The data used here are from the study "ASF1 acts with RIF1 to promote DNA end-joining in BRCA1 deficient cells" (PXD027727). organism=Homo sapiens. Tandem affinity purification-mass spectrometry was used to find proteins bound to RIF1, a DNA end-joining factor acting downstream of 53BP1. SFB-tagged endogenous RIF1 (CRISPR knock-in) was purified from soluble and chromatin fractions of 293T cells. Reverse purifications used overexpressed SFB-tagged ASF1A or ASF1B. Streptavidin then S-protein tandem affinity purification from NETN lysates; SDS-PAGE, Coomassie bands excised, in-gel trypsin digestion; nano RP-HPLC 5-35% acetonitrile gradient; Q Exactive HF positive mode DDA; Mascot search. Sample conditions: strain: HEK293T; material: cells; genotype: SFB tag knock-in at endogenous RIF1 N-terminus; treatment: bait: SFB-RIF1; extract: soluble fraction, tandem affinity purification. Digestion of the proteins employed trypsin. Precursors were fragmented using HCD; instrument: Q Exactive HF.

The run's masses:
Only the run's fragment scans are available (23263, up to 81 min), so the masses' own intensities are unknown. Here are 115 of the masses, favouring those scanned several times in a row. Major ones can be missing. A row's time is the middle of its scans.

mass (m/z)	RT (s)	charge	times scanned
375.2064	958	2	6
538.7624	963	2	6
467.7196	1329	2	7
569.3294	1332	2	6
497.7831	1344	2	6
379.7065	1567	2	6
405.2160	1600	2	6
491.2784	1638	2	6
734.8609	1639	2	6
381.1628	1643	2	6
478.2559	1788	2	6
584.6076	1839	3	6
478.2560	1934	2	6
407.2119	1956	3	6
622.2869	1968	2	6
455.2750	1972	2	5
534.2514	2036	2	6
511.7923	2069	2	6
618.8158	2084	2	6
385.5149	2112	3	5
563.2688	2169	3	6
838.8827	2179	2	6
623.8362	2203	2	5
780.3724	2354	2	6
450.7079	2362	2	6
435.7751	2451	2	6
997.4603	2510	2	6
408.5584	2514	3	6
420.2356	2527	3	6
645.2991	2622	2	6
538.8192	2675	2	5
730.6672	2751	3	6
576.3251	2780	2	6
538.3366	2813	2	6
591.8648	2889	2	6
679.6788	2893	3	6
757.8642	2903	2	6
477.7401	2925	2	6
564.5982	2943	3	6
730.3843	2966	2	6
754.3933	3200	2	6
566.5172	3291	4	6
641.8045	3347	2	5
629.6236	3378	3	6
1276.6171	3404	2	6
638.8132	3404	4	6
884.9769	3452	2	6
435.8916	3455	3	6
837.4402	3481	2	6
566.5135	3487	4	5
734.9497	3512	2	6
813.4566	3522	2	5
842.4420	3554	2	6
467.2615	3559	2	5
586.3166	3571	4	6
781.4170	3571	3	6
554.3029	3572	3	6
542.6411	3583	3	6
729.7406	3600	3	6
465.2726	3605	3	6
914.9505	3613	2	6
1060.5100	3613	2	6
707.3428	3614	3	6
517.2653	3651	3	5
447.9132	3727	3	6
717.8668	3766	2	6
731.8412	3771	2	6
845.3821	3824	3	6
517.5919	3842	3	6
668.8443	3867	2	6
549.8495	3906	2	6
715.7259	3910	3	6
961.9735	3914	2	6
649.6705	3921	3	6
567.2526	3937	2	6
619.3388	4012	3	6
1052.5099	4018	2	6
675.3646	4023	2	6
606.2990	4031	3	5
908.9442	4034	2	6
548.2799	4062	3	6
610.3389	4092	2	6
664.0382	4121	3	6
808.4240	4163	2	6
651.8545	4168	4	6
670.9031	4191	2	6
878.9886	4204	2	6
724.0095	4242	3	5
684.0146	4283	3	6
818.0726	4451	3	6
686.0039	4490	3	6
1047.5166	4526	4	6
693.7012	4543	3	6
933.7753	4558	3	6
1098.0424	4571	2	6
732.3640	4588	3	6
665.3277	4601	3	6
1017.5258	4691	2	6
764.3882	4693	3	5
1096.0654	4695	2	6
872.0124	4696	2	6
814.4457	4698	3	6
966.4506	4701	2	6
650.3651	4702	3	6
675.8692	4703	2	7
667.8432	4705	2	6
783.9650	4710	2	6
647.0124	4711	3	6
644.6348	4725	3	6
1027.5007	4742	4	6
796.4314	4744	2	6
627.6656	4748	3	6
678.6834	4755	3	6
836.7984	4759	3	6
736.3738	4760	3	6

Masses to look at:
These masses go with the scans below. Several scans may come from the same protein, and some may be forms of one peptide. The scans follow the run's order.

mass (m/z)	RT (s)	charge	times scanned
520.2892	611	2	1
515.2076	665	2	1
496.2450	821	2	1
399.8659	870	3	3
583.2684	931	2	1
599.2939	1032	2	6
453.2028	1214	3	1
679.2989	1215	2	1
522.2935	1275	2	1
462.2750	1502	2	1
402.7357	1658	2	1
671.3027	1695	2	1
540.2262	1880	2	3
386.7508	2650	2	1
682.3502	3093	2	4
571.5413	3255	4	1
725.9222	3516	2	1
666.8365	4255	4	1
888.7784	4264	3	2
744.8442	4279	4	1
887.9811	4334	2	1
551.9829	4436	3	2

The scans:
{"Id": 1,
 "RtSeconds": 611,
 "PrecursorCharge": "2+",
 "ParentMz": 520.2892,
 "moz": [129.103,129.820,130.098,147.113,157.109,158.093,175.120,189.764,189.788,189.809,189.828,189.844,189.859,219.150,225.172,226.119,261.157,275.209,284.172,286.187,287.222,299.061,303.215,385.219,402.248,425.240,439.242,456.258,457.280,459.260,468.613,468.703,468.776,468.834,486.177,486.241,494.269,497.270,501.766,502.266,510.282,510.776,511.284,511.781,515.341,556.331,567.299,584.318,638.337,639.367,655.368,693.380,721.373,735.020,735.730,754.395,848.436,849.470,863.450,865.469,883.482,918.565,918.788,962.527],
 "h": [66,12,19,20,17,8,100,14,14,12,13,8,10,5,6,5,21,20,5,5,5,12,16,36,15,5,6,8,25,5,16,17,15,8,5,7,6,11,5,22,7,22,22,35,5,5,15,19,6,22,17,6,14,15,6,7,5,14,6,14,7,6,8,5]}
Proposed peptide: RIDAQH(ox)KR - speculative
Protein: Propionyl-CoA carboxylase beta chain, mitochondrial (PCCB, P05166), if the peptide is right
Peak annotations: {"157.11": "y1-H2O", "158.09": "y1-NH3", "175.12": "y1", "286.19": "y2-NH3", "303.22": "y2", "385.22": "b3", "439.24": "y3-NH3", "456.26": "b4", "511.28": "parent-H2O^2", "511.78": "parent-NH3^2", "584.32": "b5", "638.34": "y5-NH3", "655.37": "y5", "848.44": "b7-NH3", "865.47": "b7", "883.48": "y7"}

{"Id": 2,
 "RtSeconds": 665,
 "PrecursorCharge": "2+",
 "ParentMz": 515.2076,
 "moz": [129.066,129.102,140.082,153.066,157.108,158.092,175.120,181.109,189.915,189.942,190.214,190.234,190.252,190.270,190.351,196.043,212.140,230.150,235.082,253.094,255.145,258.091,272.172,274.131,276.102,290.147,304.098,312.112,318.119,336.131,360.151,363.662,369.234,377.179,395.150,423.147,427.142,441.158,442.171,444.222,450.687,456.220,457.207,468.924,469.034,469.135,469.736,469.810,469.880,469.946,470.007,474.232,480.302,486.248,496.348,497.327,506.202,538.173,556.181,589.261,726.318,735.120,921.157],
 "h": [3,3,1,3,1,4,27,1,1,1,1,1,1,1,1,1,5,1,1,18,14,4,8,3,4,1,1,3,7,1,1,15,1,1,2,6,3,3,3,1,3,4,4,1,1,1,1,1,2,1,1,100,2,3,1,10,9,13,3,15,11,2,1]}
Proposed peptide: EC[+71.0371]HDPSDR - good
Protein: Propionyl-CoA carboxylase beta chain, mitochondrial (PCCB, P05166)
Peak annotations: {"157.11": "y1-H2O", "158.09": "y1-NH3", "175.12": "y1", "253.09": "HD internal", "276.10": "a2", "290.15": "y2", "304.10": "b2", "312.11": "C[+71.0371]H internal", "318.12": "b5-H2O^2", "360.15": "y3-NH3", "363.66": "y6^2", "377.18": "y3", "423.15": "b3-H2O", "427.14": "C[+71.0371]HD internal", "441.16": "b3", "442.17": "y7-NH3^2", "450.69": "y7^2", "456.22": "y4-H2O", "457.21": "y4-NH3", "474.23": "y4", "506.20": "parent-H2O^2", "538.17": "b4-H2O", "556.18": "b4", "589.26": "y5", "726.32": "y6"}

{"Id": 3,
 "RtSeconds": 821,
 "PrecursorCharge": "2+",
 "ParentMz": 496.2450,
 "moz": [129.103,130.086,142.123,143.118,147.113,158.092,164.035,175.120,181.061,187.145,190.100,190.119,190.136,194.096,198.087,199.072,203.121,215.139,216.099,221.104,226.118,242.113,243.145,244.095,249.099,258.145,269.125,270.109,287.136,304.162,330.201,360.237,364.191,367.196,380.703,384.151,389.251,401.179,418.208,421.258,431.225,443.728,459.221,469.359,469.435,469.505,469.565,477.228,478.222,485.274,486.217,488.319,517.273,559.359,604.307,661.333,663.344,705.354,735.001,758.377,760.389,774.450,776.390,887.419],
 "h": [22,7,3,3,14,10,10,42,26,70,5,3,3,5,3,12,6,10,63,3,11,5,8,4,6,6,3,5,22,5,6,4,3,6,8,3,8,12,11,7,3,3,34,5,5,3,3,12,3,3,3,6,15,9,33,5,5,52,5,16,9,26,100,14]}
Proposed peptide: SQATSVNER - firm
Protein: Propionyl-CoA carboxylase beta chain, mitochondrial (PCCB, P05166)
Peak annotations: {"158.09": "y1-NH3", "175.12": "y1", "198.09": "b2-H2O", "199.07": "b2-NH3", "216.10": "b2", "244.10": "NE internal", "269.13": "b3-H2O", "270.11": "b3-NH3", "287.14": "b3", "304.16": "y2", "401.18": "y3-NH3", "418.21": "y3", "443.73": "y8-H2O^2", "517.27": "y4", "604.31": "y5", "705.35": "y6", "758.38": "y7-H2O", "776.39": "y7", "887.42": "y8-NH3"}

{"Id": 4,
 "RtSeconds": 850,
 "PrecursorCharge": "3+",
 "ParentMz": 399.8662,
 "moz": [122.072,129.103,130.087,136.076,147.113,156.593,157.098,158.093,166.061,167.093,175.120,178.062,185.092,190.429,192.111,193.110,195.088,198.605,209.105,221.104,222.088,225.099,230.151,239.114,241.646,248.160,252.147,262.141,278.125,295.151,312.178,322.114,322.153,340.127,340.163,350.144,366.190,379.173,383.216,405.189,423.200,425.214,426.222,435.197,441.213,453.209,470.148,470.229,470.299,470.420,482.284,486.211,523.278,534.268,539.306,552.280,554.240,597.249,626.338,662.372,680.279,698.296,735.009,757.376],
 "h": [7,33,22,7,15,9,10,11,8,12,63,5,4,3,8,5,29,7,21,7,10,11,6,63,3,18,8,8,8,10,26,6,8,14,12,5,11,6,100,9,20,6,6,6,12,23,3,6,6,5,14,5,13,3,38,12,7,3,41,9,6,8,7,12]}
Proposed peptide: THTTMSGVAHR - firm
Protein: Propionyl-CoA carboxylase beta chain, mitochondrial (PCCB, P05166)
Peak annotations: {"129.10": "GV-CO internal", "156.59": "y2^2", "157.10": "GV internal", "158.09": "y1-NH3", "175.12": "y1", "192.11": "y3^2", "209.11": "AH internal", "221.10": "b2-H2O", "239.11": "b2", "241.65": "y4^2", "295.15": "y2-NH3", "312.18": "y2", "322.15": "b3-H2O", "340.16": "b3", "366.19": "y3-NH3", "383.22": "y3", "423.20": "b4-H2O", "441.21": "b4", "482.28": "y4", "539.31": "y5", "554.24": "b5-H2O", "626.34": "y6", "698.30": "b7-H2O", "757.38": "y7"}
Apparently also in the isolation window: HSDLVTK, 2+, precursor 400.22. Ions: y1 147.11, b2 225.10, y2 248.16, b3 340.13, b4 453.21, b5 552.28, y6 662.37

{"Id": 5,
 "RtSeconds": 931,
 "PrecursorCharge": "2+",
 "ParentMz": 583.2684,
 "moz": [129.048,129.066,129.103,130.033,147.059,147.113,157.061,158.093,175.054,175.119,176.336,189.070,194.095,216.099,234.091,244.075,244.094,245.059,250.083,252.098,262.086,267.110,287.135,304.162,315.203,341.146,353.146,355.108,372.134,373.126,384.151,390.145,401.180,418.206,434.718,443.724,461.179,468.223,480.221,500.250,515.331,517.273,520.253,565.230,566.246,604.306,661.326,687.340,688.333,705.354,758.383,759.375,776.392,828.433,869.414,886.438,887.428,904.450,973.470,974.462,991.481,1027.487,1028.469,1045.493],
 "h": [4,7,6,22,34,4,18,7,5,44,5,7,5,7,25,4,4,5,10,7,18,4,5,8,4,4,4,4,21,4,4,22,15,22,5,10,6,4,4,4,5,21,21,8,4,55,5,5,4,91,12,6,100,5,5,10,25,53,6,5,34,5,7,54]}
Compared with scan 3, this peptide measures about 174.05 Da heavier. Recurring here: that scan's y1, y2, y3, y4, y5, y6 and y7. Shifted by that mass: scan 3's b2 to 390.15 (b3 here), b3 to 461.18 (b4 here).
Proposed peptide: C[+71.0371]SQATSVNER - good
Protein: Propionyl-CoA carboxylase beta chain, mitochondrial (PCCB, P05166)
Peak annotations: {"147.06": "a1", "158.09": "y1-NH3", "175.12": "y1", "216.10": "SQ internal", "234.09": "a2", "244.08": "b2-H2O", "244.09": "NE internal", "262.09": "b2", "287.14": "y2-NH3", "304.16": "y2", "372.13": "b3-H2O", "390.15": "b3", "401.18": "y3-NH3", "418.21": "y3", "443.72": "y8-H2O^2", "461.18": "b4", "500.25": "y4-NH3", "517.27": "y4", "604.31": "y5", "687.34": "y6-H2O", "688.33": "y6-NH3", "705.35": "y6", "758.38": "y7-H2O", "776.39": "y7", "886.44": "y8-H2O", "887.43": "y8-NH3", "904.45": "y8", "973.47": "y9-H2O", "974.46": "y9-NH3", "991.48": "y9"}

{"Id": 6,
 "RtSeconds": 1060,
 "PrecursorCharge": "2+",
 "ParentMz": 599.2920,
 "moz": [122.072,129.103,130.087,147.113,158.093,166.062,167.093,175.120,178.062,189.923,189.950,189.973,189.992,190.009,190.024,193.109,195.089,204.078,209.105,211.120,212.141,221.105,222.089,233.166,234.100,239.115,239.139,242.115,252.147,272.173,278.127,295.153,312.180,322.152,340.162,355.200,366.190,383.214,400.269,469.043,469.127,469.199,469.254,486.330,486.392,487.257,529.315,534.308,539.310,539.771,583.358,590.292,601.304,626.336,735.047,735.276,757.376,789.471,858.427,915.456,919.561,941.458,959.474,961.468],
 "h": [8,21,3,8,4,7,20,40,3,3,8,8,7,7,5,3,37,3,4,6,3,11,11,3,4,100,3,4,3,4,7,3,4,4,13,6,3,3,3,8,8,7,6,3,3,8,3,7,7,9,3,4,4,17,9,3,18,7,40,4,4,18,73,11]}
The same neutral mass as scan 4, at another charge, but 4 min later. Shared peaks include scan 4's b2, b3, y1, y2, y3, y5, y6 and y7.
Proposed peptide: THTTMSGVAHR - firm
Protein: Propionyl-CoA carboxylase beta chain, mitochondrial (PCCB, P05166)
Peak annotations: {"158.09": "y1-NH3", "175.12": "y1", "209.11": "AH internal", "211.12": "a2", "221.11": "b2-H2O", "239.12": "b2", "295.15": "y2-NH3", "312.18": "y2", "322.15": "b3-H2O", "340.16": "b3", "366.19": "y3-NH3", "383.21": "y3", "539.31": "y5", "539.77": "y10-H2O^2", "590.29": "parent-H2O^2", "626.34": "y6", "757.38": "y7", "858.43": "y8", "941.46": "y9-H2O", "959.47": "y9"}

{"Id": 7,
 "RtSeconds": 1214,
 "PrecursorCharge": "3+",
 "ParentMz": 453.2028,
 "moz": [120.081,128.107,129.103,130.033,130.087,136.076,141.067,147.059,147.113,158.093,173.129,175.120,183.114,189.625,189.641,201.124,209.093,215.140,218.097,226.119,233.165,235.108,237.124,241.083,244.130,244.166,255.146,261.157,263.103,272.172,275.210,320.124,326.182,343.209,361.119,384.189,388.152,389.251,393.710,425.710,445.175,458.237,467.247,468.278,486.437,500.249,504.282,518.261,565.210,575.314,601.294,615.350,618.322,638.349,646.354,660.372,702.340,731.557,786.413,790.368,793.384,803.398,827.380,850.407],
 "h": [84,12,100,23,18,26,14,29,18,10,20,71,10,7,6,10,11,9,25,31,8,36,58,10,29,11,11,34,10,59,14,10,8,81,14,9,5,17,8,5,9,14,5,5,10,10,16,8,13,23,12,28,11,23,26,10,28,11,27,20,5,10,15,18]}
Proposed peptide: C[+71.0371]ADFGM[+15.9949]AADKNK - good
Protein: Propionyl-CoA carboxylase beta chain, mitochondrial (PCCB, P05166)
Peak annotations: {"120.08": "imm(F)", "129.10": "y1-H2O", "130.09": "y1-NH3", "147.06": "a1", "147.11": "y1", "218.10": "a2", "244.13": "y2-NH3", "261.16": "y2", "320.12": "DFG internal", "361.12": "b3", "389.25": "y3", "393.71": "y8-CH4SO^2", "425.71": "y8^2", "504.28": "y4", "565.21": "b5", "575.31": "y5", "646.35": "y6", "786.41": "y8-CH4SO", "793.38": "y7", "850.41": "y8"}

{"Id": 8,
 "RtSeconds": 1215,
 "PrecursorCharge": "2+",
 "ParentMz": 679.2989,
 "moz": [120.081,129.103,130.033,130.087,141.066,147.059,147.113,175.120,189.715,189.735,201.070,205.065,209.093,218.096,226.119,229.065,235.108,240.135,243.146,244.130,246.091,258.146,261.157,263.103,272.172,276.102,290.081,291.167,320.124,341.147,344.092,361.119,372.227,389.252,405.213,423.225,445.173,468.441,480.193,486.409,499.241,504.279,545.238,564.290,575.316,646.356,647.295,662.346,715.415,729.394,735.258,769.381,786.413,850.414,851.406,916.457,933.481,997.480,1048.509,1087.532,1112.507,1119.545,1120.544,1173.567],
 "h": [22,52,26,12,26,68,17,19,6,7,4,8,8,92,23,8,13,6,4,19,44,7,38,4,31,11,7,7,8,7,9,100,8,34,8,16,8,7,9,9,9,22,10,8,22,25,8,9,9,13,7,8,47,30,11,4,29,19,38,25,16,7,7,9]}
The same neutral mass as scan 7, in a different charge state and at about the same time. The peaks in common include that scan's b3, y1, y2, y3, y4, y5, y6 and y8.
Proposed peptide: C[+71.0371]ADFGM[+15.9949]AADKNK - good
Protein: Propionyl-CoA carboxylase beta chain, mitochondrial (PCCB, P05166)
Peak annotations: {"120.08": "imm(F)", "129.10": "y1-H2O", "130.09": "y1-NH3", "147.06": "a1", "147.11": "y1", "205.07": "GM[+15.9949] internal", "218.10": "a2", "235.11": "DF-CO internal", "243.15": "y2-H2O", "244.13": "y2-NH3", "246.09": "b2", "261.16": "y2", "263.10": "DF internal", "276.10": "GM[+15.9949]A internal", "320.12": "DFG internal", "361.12": "b3", "372.23": "y3-NH3", "389.25": "y3", "499.24": "y9^2", "504.28": "y4", "575.32": "y5", "646.36": "y6", "647.30": "parent-CH4SO^2", "729.39": "y7-CH4SO", "786.41": "y8-CH4SO", "850.41": "y8", "933.48": "y9-CH4SO", "997.48": "y9", "1048.51": "y10-CH4SO", "1112.51": "y10", "1119.55": "y11-CH4SO", "1120.54": "y11-CH4SO M+1"}

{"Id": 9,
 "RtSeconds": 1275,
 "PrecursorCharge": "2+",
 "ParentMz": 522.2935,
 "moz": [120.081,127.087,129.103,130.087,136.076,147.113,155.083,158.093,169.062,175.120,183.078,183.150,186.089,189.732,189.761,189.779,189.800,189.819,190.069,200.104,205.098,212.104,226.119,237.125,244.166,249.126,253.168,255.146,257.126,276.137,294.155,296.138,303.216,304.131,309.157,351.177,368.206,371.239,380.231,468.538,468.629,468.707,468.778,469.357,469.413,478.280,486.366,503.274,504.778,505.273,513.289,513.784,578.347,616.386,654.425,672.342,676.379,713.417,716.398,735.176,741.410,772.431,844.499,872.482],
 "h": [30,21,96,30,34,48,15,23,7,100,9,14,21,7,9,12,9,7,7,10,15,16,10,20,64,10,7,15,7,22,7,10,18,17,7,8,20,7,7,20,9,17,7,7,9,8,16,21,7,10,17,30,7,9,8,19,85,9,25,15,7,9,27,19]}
Proposed peptide: GPGRPLYQR - firm
Protein: Probable helicase with zinc finger domain (HELZ, P42694)
Peak annotations: {"127.09": "a2", "136.08": "imm(Y)", "155.08": "b2", "158.09": "y1-NH3", "175.12": "y1", "212.10": "b3", "351.18": "b4-NH3", "368.21": "b4", "513.29": "parent-H2O^2", "513.78": "parent-NH3^2", "578.35": "b6", "676.38": "y5", "713.42": "a7", "741.41": "b7", "872.48": "y7-NH3"}

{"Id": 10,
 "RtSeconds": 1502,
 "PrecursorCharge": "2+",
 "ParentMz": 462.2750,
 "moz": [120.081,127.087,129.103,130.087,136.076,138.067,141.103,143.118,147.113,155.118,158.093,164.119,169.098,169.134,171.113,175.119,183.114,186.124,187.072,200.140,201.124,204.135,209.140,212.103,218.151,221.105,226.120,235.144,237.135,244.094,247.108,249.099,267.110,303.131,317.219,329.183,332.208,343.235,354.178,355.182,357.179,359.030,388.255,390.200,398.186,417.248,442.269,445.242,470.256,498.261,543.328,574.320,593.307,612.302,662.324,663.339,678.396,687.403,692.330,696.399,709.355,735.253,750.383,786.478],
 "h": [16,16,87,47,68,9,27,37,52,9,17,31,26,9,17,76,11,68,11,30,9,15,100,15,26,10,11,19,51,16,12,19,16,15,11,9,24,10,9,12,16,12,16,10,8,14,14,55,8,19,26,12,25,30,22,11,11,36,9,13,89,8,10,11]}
Proposed peptide: HVLGEGLAK - good
Protein: Probable helicase with zinc finger domain (HELZ, P42694)
Peak annotations: {"129.10": "y1-H2O", "130.09": "y1-NH3", "147.11": "y1", "200.14": "y2-H2O", "201.12": "y2-NH3", "209.14": "a2", "218.15": "y2", "237.14": "b2", "244.09": "GEG internal", "332.21": "b3-H2O", "357.18": "LGEG internal", "388.26": "y4", "574.32": "y6", "593.31": "b6", "687.40": "y7", "786.48": "y8"}

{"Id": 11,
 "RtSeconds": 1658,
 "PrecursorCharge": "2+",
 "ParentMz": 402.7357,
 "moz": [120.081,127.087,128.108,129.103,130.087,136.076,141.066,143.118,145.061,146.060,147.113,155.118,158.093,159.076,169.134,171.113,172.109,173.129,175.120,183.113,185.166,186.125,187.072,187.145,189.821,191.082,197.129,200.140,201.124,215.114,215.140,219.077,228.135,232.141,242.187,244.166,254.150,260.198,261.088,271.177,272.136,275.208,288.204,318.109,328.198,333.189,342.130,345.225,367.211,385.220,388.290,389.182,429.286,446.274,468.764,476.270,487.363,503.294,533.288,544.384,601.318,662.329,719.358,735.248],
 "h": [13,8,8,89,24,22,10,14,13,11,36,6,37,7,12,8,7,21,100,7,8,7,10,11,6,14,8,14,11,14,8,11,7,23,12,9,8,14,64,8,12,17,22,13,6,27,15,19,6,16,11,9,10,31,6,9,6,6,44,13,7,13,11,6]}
Proposed peptide: (ac)-M(ox)AGVLKK - firm
Protein: NADH dehydrogenase [ubiquinone] 1 alpha subcomplex subunit 5 (NDUFA5, Q16718)
Peak annotations: {"129.10": "y1-H2O", "130.09": "y1-NH3", "147.11": "y1", "261.09": "b2", "275.21": "y2", "318.11": "b3", "388.29": "y3", "487.36": "y4", "544.38": "y5"}

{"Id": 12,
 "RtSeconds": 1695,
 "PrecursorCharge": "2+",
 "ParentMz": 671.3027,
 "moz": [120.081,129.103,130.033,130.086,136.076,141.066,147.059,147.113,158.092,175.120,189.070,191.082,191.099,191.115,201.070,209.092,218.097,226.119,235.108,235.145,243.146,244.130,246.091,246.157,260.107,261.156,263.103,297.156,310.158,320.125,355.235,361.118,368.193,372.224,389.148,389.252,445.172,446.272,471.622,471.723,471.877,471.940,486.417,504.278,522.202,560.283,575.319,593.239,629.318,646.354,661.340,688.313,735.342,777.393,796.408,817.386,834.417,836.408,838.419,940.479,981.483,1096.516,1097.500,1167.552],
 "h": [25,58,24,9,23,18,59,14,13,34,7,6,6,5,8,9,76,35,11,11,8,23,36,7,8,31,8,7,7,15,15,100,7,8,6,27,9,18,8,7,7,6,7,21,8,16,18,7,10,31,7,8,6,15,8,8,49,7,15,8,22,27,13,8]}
Compared with scan 8, the neutral mass is about 15.99 Da lighter. Recurring here: that scan's b2, b3, y1, y2, y3, y4, y5 and y6. Moved by the same mass: scan 8's y8 to 834.42, y9 to 981.48, y10 to 1096.52.
Proposed peptide: C[+71.0371]ADFGMAADKNK - good
Protein: Propionyl-CoA carboxylase beta chain, mitochondrial (PCCB, P05166)
Peak annotations: {"120.08": "imm(F)", "129.10": "y1-H2O", "130.09": "y1-NH3", "147.06": "a1", "147.11": "y1", "189.07": "GM internal", "218.10": "a2", "235.11": "DF-CO internal", "243.15": "y2-H2O", "244.13": "y2-NH3", "246.09": "b2", "260.11": "GMA internal", "261.16": "y2", "263.10": "DF internal", "320.13": "DFG internal", "361.12": "b3", "372.22": "y3-NH3", "389.15": "MAAD internal", "389.25": "y3", "504.28": "y4", "575.32": "y5", "646.35": "y6", "777.39": "y7", "817.39": "y8-NH3", "834.42": "y8", "981.48": "y9", "1096.52": "y10", "1167.55": "y11"}

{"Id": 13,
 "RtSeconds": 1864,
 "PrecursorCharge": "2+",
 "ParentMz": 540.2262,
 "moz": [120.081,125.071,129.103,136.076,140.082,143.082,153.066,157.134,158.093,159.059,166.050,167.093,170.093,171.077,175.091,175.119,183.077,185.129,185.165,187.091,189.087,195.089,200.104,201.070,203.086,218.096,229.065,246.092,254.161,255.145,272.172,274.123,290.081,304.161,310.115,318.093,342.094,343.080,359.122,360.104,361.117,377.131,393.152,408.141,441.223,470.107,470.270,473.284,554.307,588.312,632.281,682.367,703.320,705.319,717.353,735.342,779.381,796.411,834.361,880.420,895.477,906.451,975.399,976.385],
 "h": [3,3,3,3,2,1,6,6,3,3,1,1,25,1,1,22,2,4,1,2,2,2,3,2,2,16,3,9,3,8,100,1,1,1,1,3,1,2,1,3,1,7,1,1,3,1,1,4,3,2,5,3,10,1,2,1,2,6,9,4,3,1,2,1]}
Proposed peptide: NMMAAC[+71.0371]DPR - good
Protein: Tubulin beta-4B chain (TUBB4B, P68371) (or a close relative)
Peak annotations: {"143.08": "AA internal", "158.09": "y1-NH3", "175.09": "MA-CO internal", "175.12": "y1", "203.09": "MA internal", "218.10": "a2", "229.07": "b2-NH3", "246.09": "b2", "254.16": "y2-H2O", "255.15": "y2-NH3", "272.17": "y2", "274.12": "MAA internal", "290.08": "C[+71.0371]D internal", "359.12": "b3-H2O", "360.10": "b3-NH3", "361.12": "AC[+71.0371]D internal", "377.13": "b3", "632.28": "y5", "703.32": "y6", "834.36": "y7"}

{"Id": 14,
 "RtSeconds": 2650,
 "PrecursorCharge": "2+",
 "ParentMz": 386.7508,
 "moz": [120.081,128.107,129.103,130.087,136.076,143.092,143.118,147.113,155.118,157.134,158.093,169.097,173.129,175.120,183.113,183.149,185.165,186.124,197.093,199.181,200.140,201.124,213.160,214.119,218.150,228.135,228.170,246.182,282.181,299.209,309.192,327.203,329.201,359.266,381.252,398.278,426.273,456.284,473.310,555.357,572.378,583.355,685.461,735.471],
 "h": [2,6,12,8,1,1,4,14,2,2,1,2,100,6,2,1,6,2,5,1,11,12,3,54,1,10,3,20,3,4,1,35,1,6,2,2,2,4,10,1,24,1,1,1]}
Proposed peptide: SLVNIVK - firm
Protein: FAST kinase domain-containing protein 5, mitochondrial (FASTKD5, Q7L8L6)
Peak annotations: {"129.10": "y1-H2O", "130.09": "y1-NH3", "147.11": "y1", "173.13": "a2", "183.11": "b2-H2O", "185.17": "LV-CO internal", "186.12": "VN-CO internal", "200.14": "NI-CO internal", "201.12": "b2", "213.16": "LV internal", "214.12": "VN internal", "228.14": "NI internal", "228.17": "y2-H2O", "246.18": "y2", "282.18": "b3-H2O", "327.20": "LVN internal", "359.27": "y3", "426.27": "VNIV internal", "456.28": "y4-NH3", "473.31": "y4", "555.36": "y5-NH3", "572.38": "y5", "685.46": "y6"}

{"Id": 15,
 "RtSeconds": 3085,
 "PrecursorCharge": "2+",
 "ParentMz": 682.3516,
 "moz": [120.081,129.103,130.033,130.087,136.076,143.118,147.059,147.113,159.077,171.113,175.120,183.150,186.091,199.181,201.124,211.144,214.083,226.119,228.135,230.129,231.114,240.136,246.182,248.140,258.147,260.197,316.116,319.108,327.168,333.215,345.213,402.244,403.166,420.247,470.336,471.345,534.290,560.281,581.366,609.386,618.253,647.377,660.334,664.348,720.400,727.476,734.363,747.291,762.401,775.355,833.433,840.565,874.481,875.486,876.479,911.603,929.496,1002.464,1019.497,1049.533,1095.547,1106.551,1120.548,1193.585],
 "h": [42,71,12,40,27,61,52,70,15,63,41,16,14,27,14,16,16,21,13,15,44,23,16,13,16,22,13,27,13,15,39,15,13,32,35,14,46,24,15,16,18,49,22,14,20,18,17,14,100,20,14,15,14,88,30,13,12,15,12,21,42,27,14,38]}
Proposed peptide: VASGC[+71.0371]LDINSSVK - good
Protein: Propionyl-CoA carboxylase beta chain, mitochondrial (PCCB, P05166)
Peak annotations: {"129.10": "y1-H2O", "130.09": "y1-NH3", "143.12": "a2", "147.11": "y1", "159.08": "AS internal", "171.11": "b2", "228.14": "IN internal", "240.14": "b3-H2O", "246.18": "y2", "258.15": "b3", "319.11": "SGC[+71.0371] internal", "333.22": "y3", "403.17": "C[+71.0371]LD internal", "420.25": "y4", "534.29": "y5", "647.38": "y6", "762.40": "y7", "875.49": "y8", "1049.53": "y9", "1106.55": "y10", "1193.59": "y11"}

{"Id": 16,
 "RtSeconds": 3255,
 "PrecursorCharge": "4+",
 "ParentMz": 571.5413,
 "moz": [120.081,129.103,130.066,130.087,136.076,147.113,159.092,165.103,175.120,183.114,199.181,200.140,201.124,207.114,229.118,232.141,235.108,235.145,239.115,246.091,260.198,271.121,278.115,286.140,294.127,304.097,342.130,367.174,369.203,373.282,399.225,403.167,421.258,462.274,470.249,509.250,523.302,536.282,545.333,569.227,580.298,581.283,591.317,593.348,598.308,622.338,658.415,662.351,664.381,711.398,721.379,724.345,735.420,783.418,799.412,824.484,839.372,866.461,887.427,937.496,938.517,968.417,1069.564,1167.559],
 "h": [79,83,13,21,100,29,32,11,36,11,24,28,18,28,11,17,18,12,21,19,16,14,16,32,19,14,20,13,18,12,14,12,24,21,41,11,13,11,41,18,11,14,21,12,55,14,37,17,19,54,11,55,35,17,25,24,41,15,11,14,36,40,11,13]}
Proposed peptide: IITHQAAMAYNMNLLQTHGR - firm
Protein: Probable helicase with zinc finger domain (HELZ, P42694)
Peak annotations: {"136.08": "imm(Y)", "175.12": "y1", "199.18": "a2", "232.14": "y2", "367.17": "THQ internal", "369.20": "y3", "470.25": "y4", "580.30": "y5-H2O", "581.28": "y5-NH3", "593.35": "b5", "598.31": "y5", "664.38": "b6", "711.40": "y6", "735.42": "b7", "824.48": "y7", "866.46": "b8", "937.50": "b9", "938.52": "y8", "1069.56": "y9"}
Apparently also in the isolation window: KAYVEANQM(ox)LGDLIK, 3+, precursor 570.30. Ions: y1 147.11, b2 200.14, y2 260.20, y3 373.28, b4 462.27, y5 545.33, b5 591.32, y6 658.42, b6 662.35

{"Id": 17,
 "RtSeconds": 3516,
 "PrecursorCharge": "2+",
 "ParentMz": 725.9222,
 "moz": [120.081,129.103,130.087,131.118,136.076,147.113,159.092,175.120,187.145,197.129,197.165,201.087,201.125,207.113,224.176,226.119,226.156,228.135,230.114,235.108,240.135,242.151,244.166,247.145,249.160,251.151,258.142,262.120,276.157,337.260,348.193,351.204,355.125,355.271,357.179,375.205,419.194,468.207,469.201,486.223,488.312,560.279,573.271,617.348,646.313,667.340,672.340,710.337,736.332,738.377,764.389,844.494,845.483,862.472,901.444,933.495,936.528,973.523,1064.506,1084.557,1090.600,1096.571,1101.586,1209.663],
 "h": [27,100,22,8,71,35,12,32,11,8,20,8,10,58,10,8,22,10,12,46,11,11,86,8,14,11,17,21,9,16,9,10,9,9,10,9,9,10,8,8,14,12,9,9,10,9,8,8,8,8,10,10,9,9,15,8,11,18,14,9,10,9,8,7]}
Proposed peptide: KLLYAFAEATVPK - firm
Protein: Propionyl-CoA carboxylase beta chain, mitochondrial (PCCB, P05166)
Peak annotations: {"120.08": "imm(F)", "129.10": "y1-H2O", "130.09": "y1-NH3", "136.08": "imm(Y)", "147.11": "y1", "224.18": "b2-H2O", "226.16": "y2-H2O", "244.17": "y2", "337.26": "b3-H2O", "348.19": "LYA internal", "355.27": "b3", "419.19": "AFAE internal", "862.47": "y8", "933.50": "y9", "936.53": "b8", "1090.60": "b10-H2O", "1096.57": "y10", "1209.66": "y11"}

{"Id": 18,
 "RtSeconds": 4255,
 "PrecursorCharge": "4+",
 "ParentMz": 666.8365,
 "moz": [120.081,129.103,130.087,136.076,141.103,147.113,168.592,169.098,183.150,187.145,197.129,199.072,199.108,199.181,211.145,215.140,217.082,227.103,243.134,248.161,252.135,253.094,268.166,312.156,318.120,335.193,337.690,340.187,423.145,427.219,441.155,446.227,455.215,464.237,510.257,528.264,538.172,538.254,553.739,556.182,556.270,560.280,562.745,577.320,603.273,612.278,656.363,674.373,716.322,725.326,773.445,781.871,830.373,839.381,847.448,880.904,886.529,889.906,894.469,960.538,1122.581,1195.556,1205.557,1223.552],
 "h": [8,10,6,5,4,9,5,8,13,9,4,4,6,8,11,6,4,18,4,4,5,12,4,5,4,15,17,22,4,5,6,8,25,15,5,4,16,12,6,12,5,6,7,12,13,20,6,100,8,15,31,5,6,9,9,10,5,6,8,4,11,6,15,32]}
Proposed peptide: EC[+71.0371]HDPSDRLVPELDTIVPLESTK - good
Protein: Propionyl-CoA carboxylase beta chain, mitochondrial (PCCB, P05166)
Peak annotations: {"129.10": "y1-H2O", "130.09": "y1-NH3", "147.11": "y1", "183.15": "PL-CO internal", "187.15": "TI-CO internal", "197.13": "VP internal", "199.07": "DT-H2O internal", "199.11": "PE-CO internal", "211.15": "PL internal", "215.14": "TI internal", "217.08": "DT internal", "227.10": "PE internal", "243.13": "EL internal", "248.16": "y2", "253.09": "HD internal", "318.12": "b5-H2O^2", "335.19": "y3", "337.69": "y6^2", "340.19": "PEL internal", "423.15": "b3-H2O", "427.22": "PLES internal", "441.16": "b3", "446.23": "y4-H2O", "455.22": "PELD internal", "464.24": "y4", "528.26": "PLEST internal", "538.17": "b4-H2O", "553.74": "b9-H2O^2", "556.18": "b4", "562.75": "b9^2", "577.32": "y5", "603.27": "b10-H2O^2", "612.28": "b10^2", "656.36": "y6-H2O", "674.37": "y6", "716.32": "b12-H2O^2", "725.33": "b12^2", "773.45": "y7", "781.87": "b13^2", "830.37": "b14-H2O^2", "839.38": "b14^2", "880.90": "b15-H2O^2", "886.53": "y8", "889.91": "b15^2", "1195.56": "a10", "1223.55": "b10"}

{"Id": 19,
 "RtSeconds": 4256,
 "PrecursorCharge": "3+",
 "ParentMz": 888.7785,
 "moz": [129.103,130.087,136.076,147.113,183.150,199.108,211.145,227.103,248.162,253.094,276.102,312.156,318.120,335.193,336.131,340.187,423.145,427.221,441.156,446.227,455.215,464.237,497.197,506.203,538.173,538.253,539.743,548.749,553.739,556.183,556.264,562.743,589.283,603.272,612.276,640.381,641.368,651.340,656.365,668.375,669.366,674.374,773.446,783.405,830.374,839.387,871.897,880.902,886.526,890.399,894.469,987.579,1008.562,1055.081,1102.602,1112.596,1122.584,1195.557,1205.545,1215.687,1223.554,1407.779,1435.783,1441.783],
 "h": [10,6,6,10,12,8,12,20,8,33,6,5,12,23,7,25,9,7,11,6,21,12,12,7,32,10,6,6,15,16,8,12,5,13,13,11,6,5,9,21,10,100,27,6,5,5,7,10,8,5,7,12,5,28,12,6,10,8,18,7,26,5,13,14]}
The same neutral mass as scan 18, in a different charge state and at about the same time. Recurring here: that scan's b14^2, y1, y2, y3, y4, y6, y7 and y8.
Proposed peptide: EC[+71.0371]HDPSDRLVPELDTIVPLESTK - good
Protein: Propionyl-CoA carboxylase beta chain, mitochondrial (PCCB, P05166)
Peak annotations: {"129.10": "y1-H2O", "130.09": "y1-NH3", "147.11": "y1", "183.15": "PL-CO internal", "199.11": "PE-CO internal", "211.15": "PL internal", "227.10": "PE internal", "248.16": "y2", "253.09": "HD internal", "276.10": "a2", "318.12": "b5-H2O^2", "335.19": "y3", "340.19": "PEL internal", "423.15": "b3-H2O", "427.22": "PLES internal", "441.16": "b3", "446.23": "y4-H2O", "455.22": "PELD internal", "464.24": "y4", "497.20": "b8-H2O^2", "506.20": "b8^2", "538.17": "b4-H2O", "553.74": "b9-H2O^2", "556.18": "b4", "556.26": "PELDT internal", "562.74": "b9^2", "603.27": "b10-H2O^2", "612.28": "b10^2", "656.37": "y6-H2O", "668.38": "PSDRLV internal", "674.37": "y6", "773.45": "y7", "830.37": "b14-H2O^2", "839.39": "b14^2", "880.90": "b15-H2O^2", "886.53": "y8", "987.58": "y9", "1055.08": "y19^2", "1102.60": "y10", "1112.60": "y20^2", "1195.56": "a10", "1205.55": "b10-H2O", "1215.69": "y11", "1223.55": "b10", "1441.78": "y13"}

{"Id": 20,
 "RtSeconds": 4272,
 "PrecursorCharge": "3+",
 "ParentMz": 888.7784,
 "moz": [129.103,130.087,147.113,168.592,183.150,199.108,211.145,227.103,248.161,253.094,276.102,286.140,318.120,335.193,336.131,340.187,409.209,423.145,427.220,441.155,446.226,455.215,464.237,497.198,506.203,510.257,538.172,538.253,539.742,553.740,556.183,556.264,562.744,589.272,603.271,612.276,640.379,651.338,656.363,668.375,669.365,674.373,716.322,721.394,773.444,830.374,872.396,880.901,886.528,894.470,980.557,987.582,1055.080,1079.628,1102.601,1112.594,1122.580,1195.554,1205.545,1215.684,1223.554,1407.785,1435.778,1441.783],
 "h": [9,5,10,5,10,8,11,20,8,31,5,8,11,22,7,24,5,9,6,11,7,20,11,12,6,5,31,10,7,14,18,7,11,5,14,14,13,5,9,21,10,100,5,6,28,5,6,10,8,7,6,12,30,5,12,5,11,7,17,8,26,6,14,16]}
The same precursor as scan 19 and at about the same time. Shared peaks include scan 19's y7, y8, y9, y10, y11, y13, y19^2 and y20^2.
Proposed peptide: EC[+71.0371]HDPSDRLVPELDTIVPLESTK - good
Protein: Propionyl-CoA carboxylase beta chain, mitochondrial (PCCB, P05166)
Peak annotations: {"129.10": "y1-H2O", "130.09": "y1-NH3", "147.11": "y1", "183.15": "PL-CO internal", "199.11": "PE-CO internal", "211.15": "PL internal", "227.10": "PE internal", "248.16": "y2", "253.09": "HD internal", "276.10": "a2", "318.12": "b5-H2O^2", "335.19": "y3", "340.19": "PEL internal", "423.15": "b3-H2O", "427.22": "PLES internal", "441.16": "b3", "446.23": "y4-H2O", "455.22": "PELD internal", "464.24": "y4", "497.20": "b8-H2O^2", "506.20": "b8^2", "538.17": "b4-H2O", "553.74": "b9-H2O^2", "556.18": "b4", "556.26": "PELDT internal", "562.74": "b9^2", "603.27": "b10-H2O^2", "612.28": "b10^2", "656.36": "y6-H2O", "668.38": "PSDRLV internal", "674.37": "y6", "716.32": "b12-H2O^2", "721.39": "y13^2", "773.44": "y7", "830.37": "b14-H2O^2", "880.90": "b15-H2O^2", "886.53": "y8", "987.58": "y9", "1055.08": "y19^2", "1102.60": "y10", "1112.59": "y20^2", "1195.55": "a10", "1205.55": "b10-H2O", "1215.68": "y11", "1223.55": "b10", "1441.78": "y13"}

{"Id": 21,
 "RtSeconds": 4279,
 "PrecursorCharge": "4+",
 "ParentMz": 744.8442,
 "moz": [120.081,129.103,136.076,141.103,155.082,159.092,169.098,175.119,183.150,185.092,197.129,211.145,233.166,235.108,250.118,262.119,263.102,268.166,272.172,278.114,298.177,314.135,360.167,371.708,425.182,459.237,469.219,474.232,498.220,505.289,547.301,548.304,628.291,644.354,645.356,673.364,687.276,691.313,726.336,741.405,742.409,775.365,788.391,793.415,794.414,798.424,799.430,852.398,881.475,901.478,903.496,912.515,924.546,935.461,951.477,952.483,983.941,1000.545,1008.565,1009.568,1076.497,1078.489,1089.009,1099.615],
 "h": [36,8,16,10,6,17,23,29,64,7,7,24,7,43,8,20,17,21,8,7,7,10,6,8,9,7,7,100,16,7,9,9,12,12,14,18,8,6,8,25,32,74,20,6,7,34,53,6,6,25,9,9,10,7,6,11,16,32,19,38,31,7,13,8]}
Proposed peptide: DFFNYLPLSSQDPAPVREC[+71.0371]HDPSDR - good
Protein: Propionyl-CoA carboxylase beta chain, mitochondrial (PCCB, P05166)
Peak annotations: {"120.08": "imm(F)", "136.08": "imm(Y)", "175.12": "y1", "235.11": "a2", "263.10": "b2", "268.17": "APV internal", "298.18": "PLS internal", "425.18": "FNY internal", "474.23": "y4", "628.29": "PLSSQD internal", "687.28": "b5", "691.31": "y11^2", "726.34": "y19^3", "775.37": "y13^2", "983.94": "y17^2", "1089.01": "y19^2"}
Apparently also in the isolation window: GGSWVVIDSSINPR, 2+, precursor 743.89. Ions: y2 272.17, y6 673.36, y7 788.39, y8 901.48, y9 1000.55, y10 1099.62

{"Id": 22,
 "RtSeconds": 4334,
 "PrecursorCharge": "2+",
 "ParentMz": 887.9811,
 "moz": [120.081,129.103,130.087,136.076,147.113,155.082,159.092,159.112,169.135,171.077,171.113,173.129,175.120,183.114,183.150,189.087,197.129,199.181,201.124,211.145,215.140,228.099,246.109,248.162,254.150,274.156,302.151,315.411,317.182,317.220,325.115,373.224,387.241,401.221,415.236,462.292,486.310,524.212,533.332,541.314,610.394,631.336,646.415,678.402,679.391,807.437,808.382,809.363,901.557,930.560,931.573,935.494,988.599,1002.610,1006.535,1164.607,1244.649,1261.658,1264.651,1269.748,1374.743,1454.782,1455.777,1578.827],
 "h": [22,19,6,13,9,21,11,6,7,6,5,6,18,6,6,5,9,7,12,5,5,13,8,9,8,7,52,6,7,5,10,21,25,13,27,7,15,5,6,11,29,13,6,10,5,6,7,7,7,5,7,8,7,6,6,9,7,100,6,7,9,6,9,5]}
Proposed peptide: VPGFLPGTAQEYGGIIR - firm
Protein: Propionyl-CoA carboxylase beta chain, mitochondrial (PCCB, P05166)
Peak annotations: {"120.08": "imm(F)", "136.08": "imm(Y)", "169.14": "a2", "175.12": "y1", "197.13": "b2", "254.15": "b3", "302.15": "PGF internal", "373.22": "a4", "401.22": "b4", "415.24": "PGFL internal", "631.34": "y12^2", "678.40": "y6", "807.44": "y7", "935.49": "y8", "1006.54": "y9", "1164.61": "y11", "1261.66": "y12", "1374.74": "y13", "1578.83": "y15"}

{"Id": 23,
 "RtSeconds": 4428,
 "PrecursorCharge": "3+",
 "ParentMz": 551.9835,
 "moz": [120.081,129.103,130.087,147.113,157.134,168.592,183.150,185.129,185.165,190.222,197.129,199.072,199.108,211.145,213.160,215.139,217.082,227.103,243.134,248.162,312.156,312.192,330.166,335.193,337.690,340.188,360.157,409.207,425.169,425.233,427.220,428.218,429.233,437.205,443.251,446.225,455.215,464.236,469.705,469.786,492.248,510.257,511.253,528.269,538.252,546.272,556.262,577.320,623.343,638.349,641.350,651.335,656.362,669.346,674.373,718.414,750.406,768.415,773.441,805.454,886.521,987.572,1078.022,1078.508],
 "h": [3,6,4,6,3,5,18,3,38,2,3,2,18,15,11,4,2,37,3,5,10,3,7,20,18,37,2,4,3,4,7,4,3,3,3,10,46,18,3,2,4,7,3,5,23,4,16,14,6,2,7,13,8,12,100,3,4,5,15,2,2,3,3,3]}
Against scan 20, this peptide measures about 1010.38 Da lighter. Shared peaks include that scan's y1, y2, y3, y4, y6, y7, y8 and y9.
Proposed peptide: LVPELDTIVPLESTK - firm
Protein: Propionyl-CoA carboxylase beta chain, mitochondrial (PCCB, P05166)
Peak annotations: {"129.10": "y1-H2O", "130.09": "y1-NH3", "147.11": "y1", "183.15": "PL-CO internal", "185.17": "a2", "197.13": "VP internal", "199.07": "DT-H2O internal", "199.11": "PE-CO internal", "211.15": "PL internal", "213.16": "b2", "215.14": "TI internal", "217.08": "DT internal", "227.10": "PE internal", "243.13": "EL internal", "248.16": "y2", "312.16": "LDT-H2O internal", "330.17": "LDT internal", "335.19": "y3", "337.69": "y6^2", "340.19": "PEL internal", "427.22": "PLES internal", "429.23": "DTIV internal", "443.25": "LDTI internal", "446.23": "y4-H2O", "455.22": "PELD internal", "464.24": "y4", "528.27": "PLEST internal", "556.26": "PELDT internal", "577.32": "y5", "656.36": "y6-H2O", "669.35": "PELDTI internal", "674.37": "y6", "750.41": "b7-H2O", "768.42": "b7", "773.44": "y7", "886.52": "y8", "987.57": "y9"}

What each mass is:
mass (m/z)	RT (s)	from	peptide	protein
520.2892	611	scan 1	RIDAQH(ox)KR (only a guess)	PCCB, if the peptide is right
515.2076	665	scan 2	EC[+71.0371]HDPSDR	PCCB
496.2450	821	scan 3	SQATSVNER	PCCB
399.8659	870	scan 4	THTTMSGVAHR	PCCB
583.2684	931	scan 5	C[+71.0371]SQATSVNER	PCCB
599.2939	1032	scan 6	THTTMSGVAHR	PCCB
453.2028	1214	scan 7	C[+71.0371]ADFGM[+15.9949]AADKNK	PCCB
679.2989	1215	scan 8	C[+71.0371]ADFGM[+15.9949]AADKNK	PCCB
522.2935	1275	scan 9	GPGRPLYQR	HELZ
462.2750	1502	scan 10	HVLGEGLAK	HELZ
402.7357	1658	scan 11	(ac)-M(ox)AGVLKK	NDUFA5
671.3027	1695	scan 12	C[+71.0371]ADFGMAADKNK	PCCB
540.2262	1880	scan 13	NMMAAC[+71.0371]DPR	TUBB4B (or a close relative)
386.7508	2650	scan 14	SLVNIVK	FASTKD5
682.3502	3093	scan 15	VASGC[+71.0371]LDINSSVK	PCCB
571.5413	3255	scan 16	IITHQAAMAYNMNLLQTHGR	HELZ
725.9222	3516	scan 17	KLLYAFAEATVPK	PCCB
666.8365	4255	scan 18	EC[+71.0371]HDPSDRLVPELDTIVPLESTK	PCCB
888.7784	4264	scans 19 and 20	EC[+71.0371]HDPSDRLVPELDTIVPLESTK	PCCB
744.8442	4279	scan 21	DFFNYLPLSSQDPAPVREC[+71.0371]HDPSDR	PCCB
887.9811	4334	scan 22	VPGFLPGTAQEYGGIIR	PCCB
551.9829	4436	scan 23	LVPELDTIVPLESTK	PCCB

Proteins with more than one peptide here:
- Scans 2, 3, 4, 5, 6, 7, 8, 12, 15, 17, 18, 19, 20, 21, 22 and 23: 11 peptides of Propionyl-CoA carboxylase beta chain, mitochondrial (PCCB, P05166). These scans cover residues 29-38, 90-101, 249-259, 273-312, 361-373, 394-410 and 414-426 of its 539 residues. Scan 1 may belong here too.
- Scans 9, 10 and 16: 3 peptides of Probable helicase with zinc finger domain (HELZ, P42694). These scans cover residues 82-90, 1226-1245 and 1752-1760 of its 1942 residues.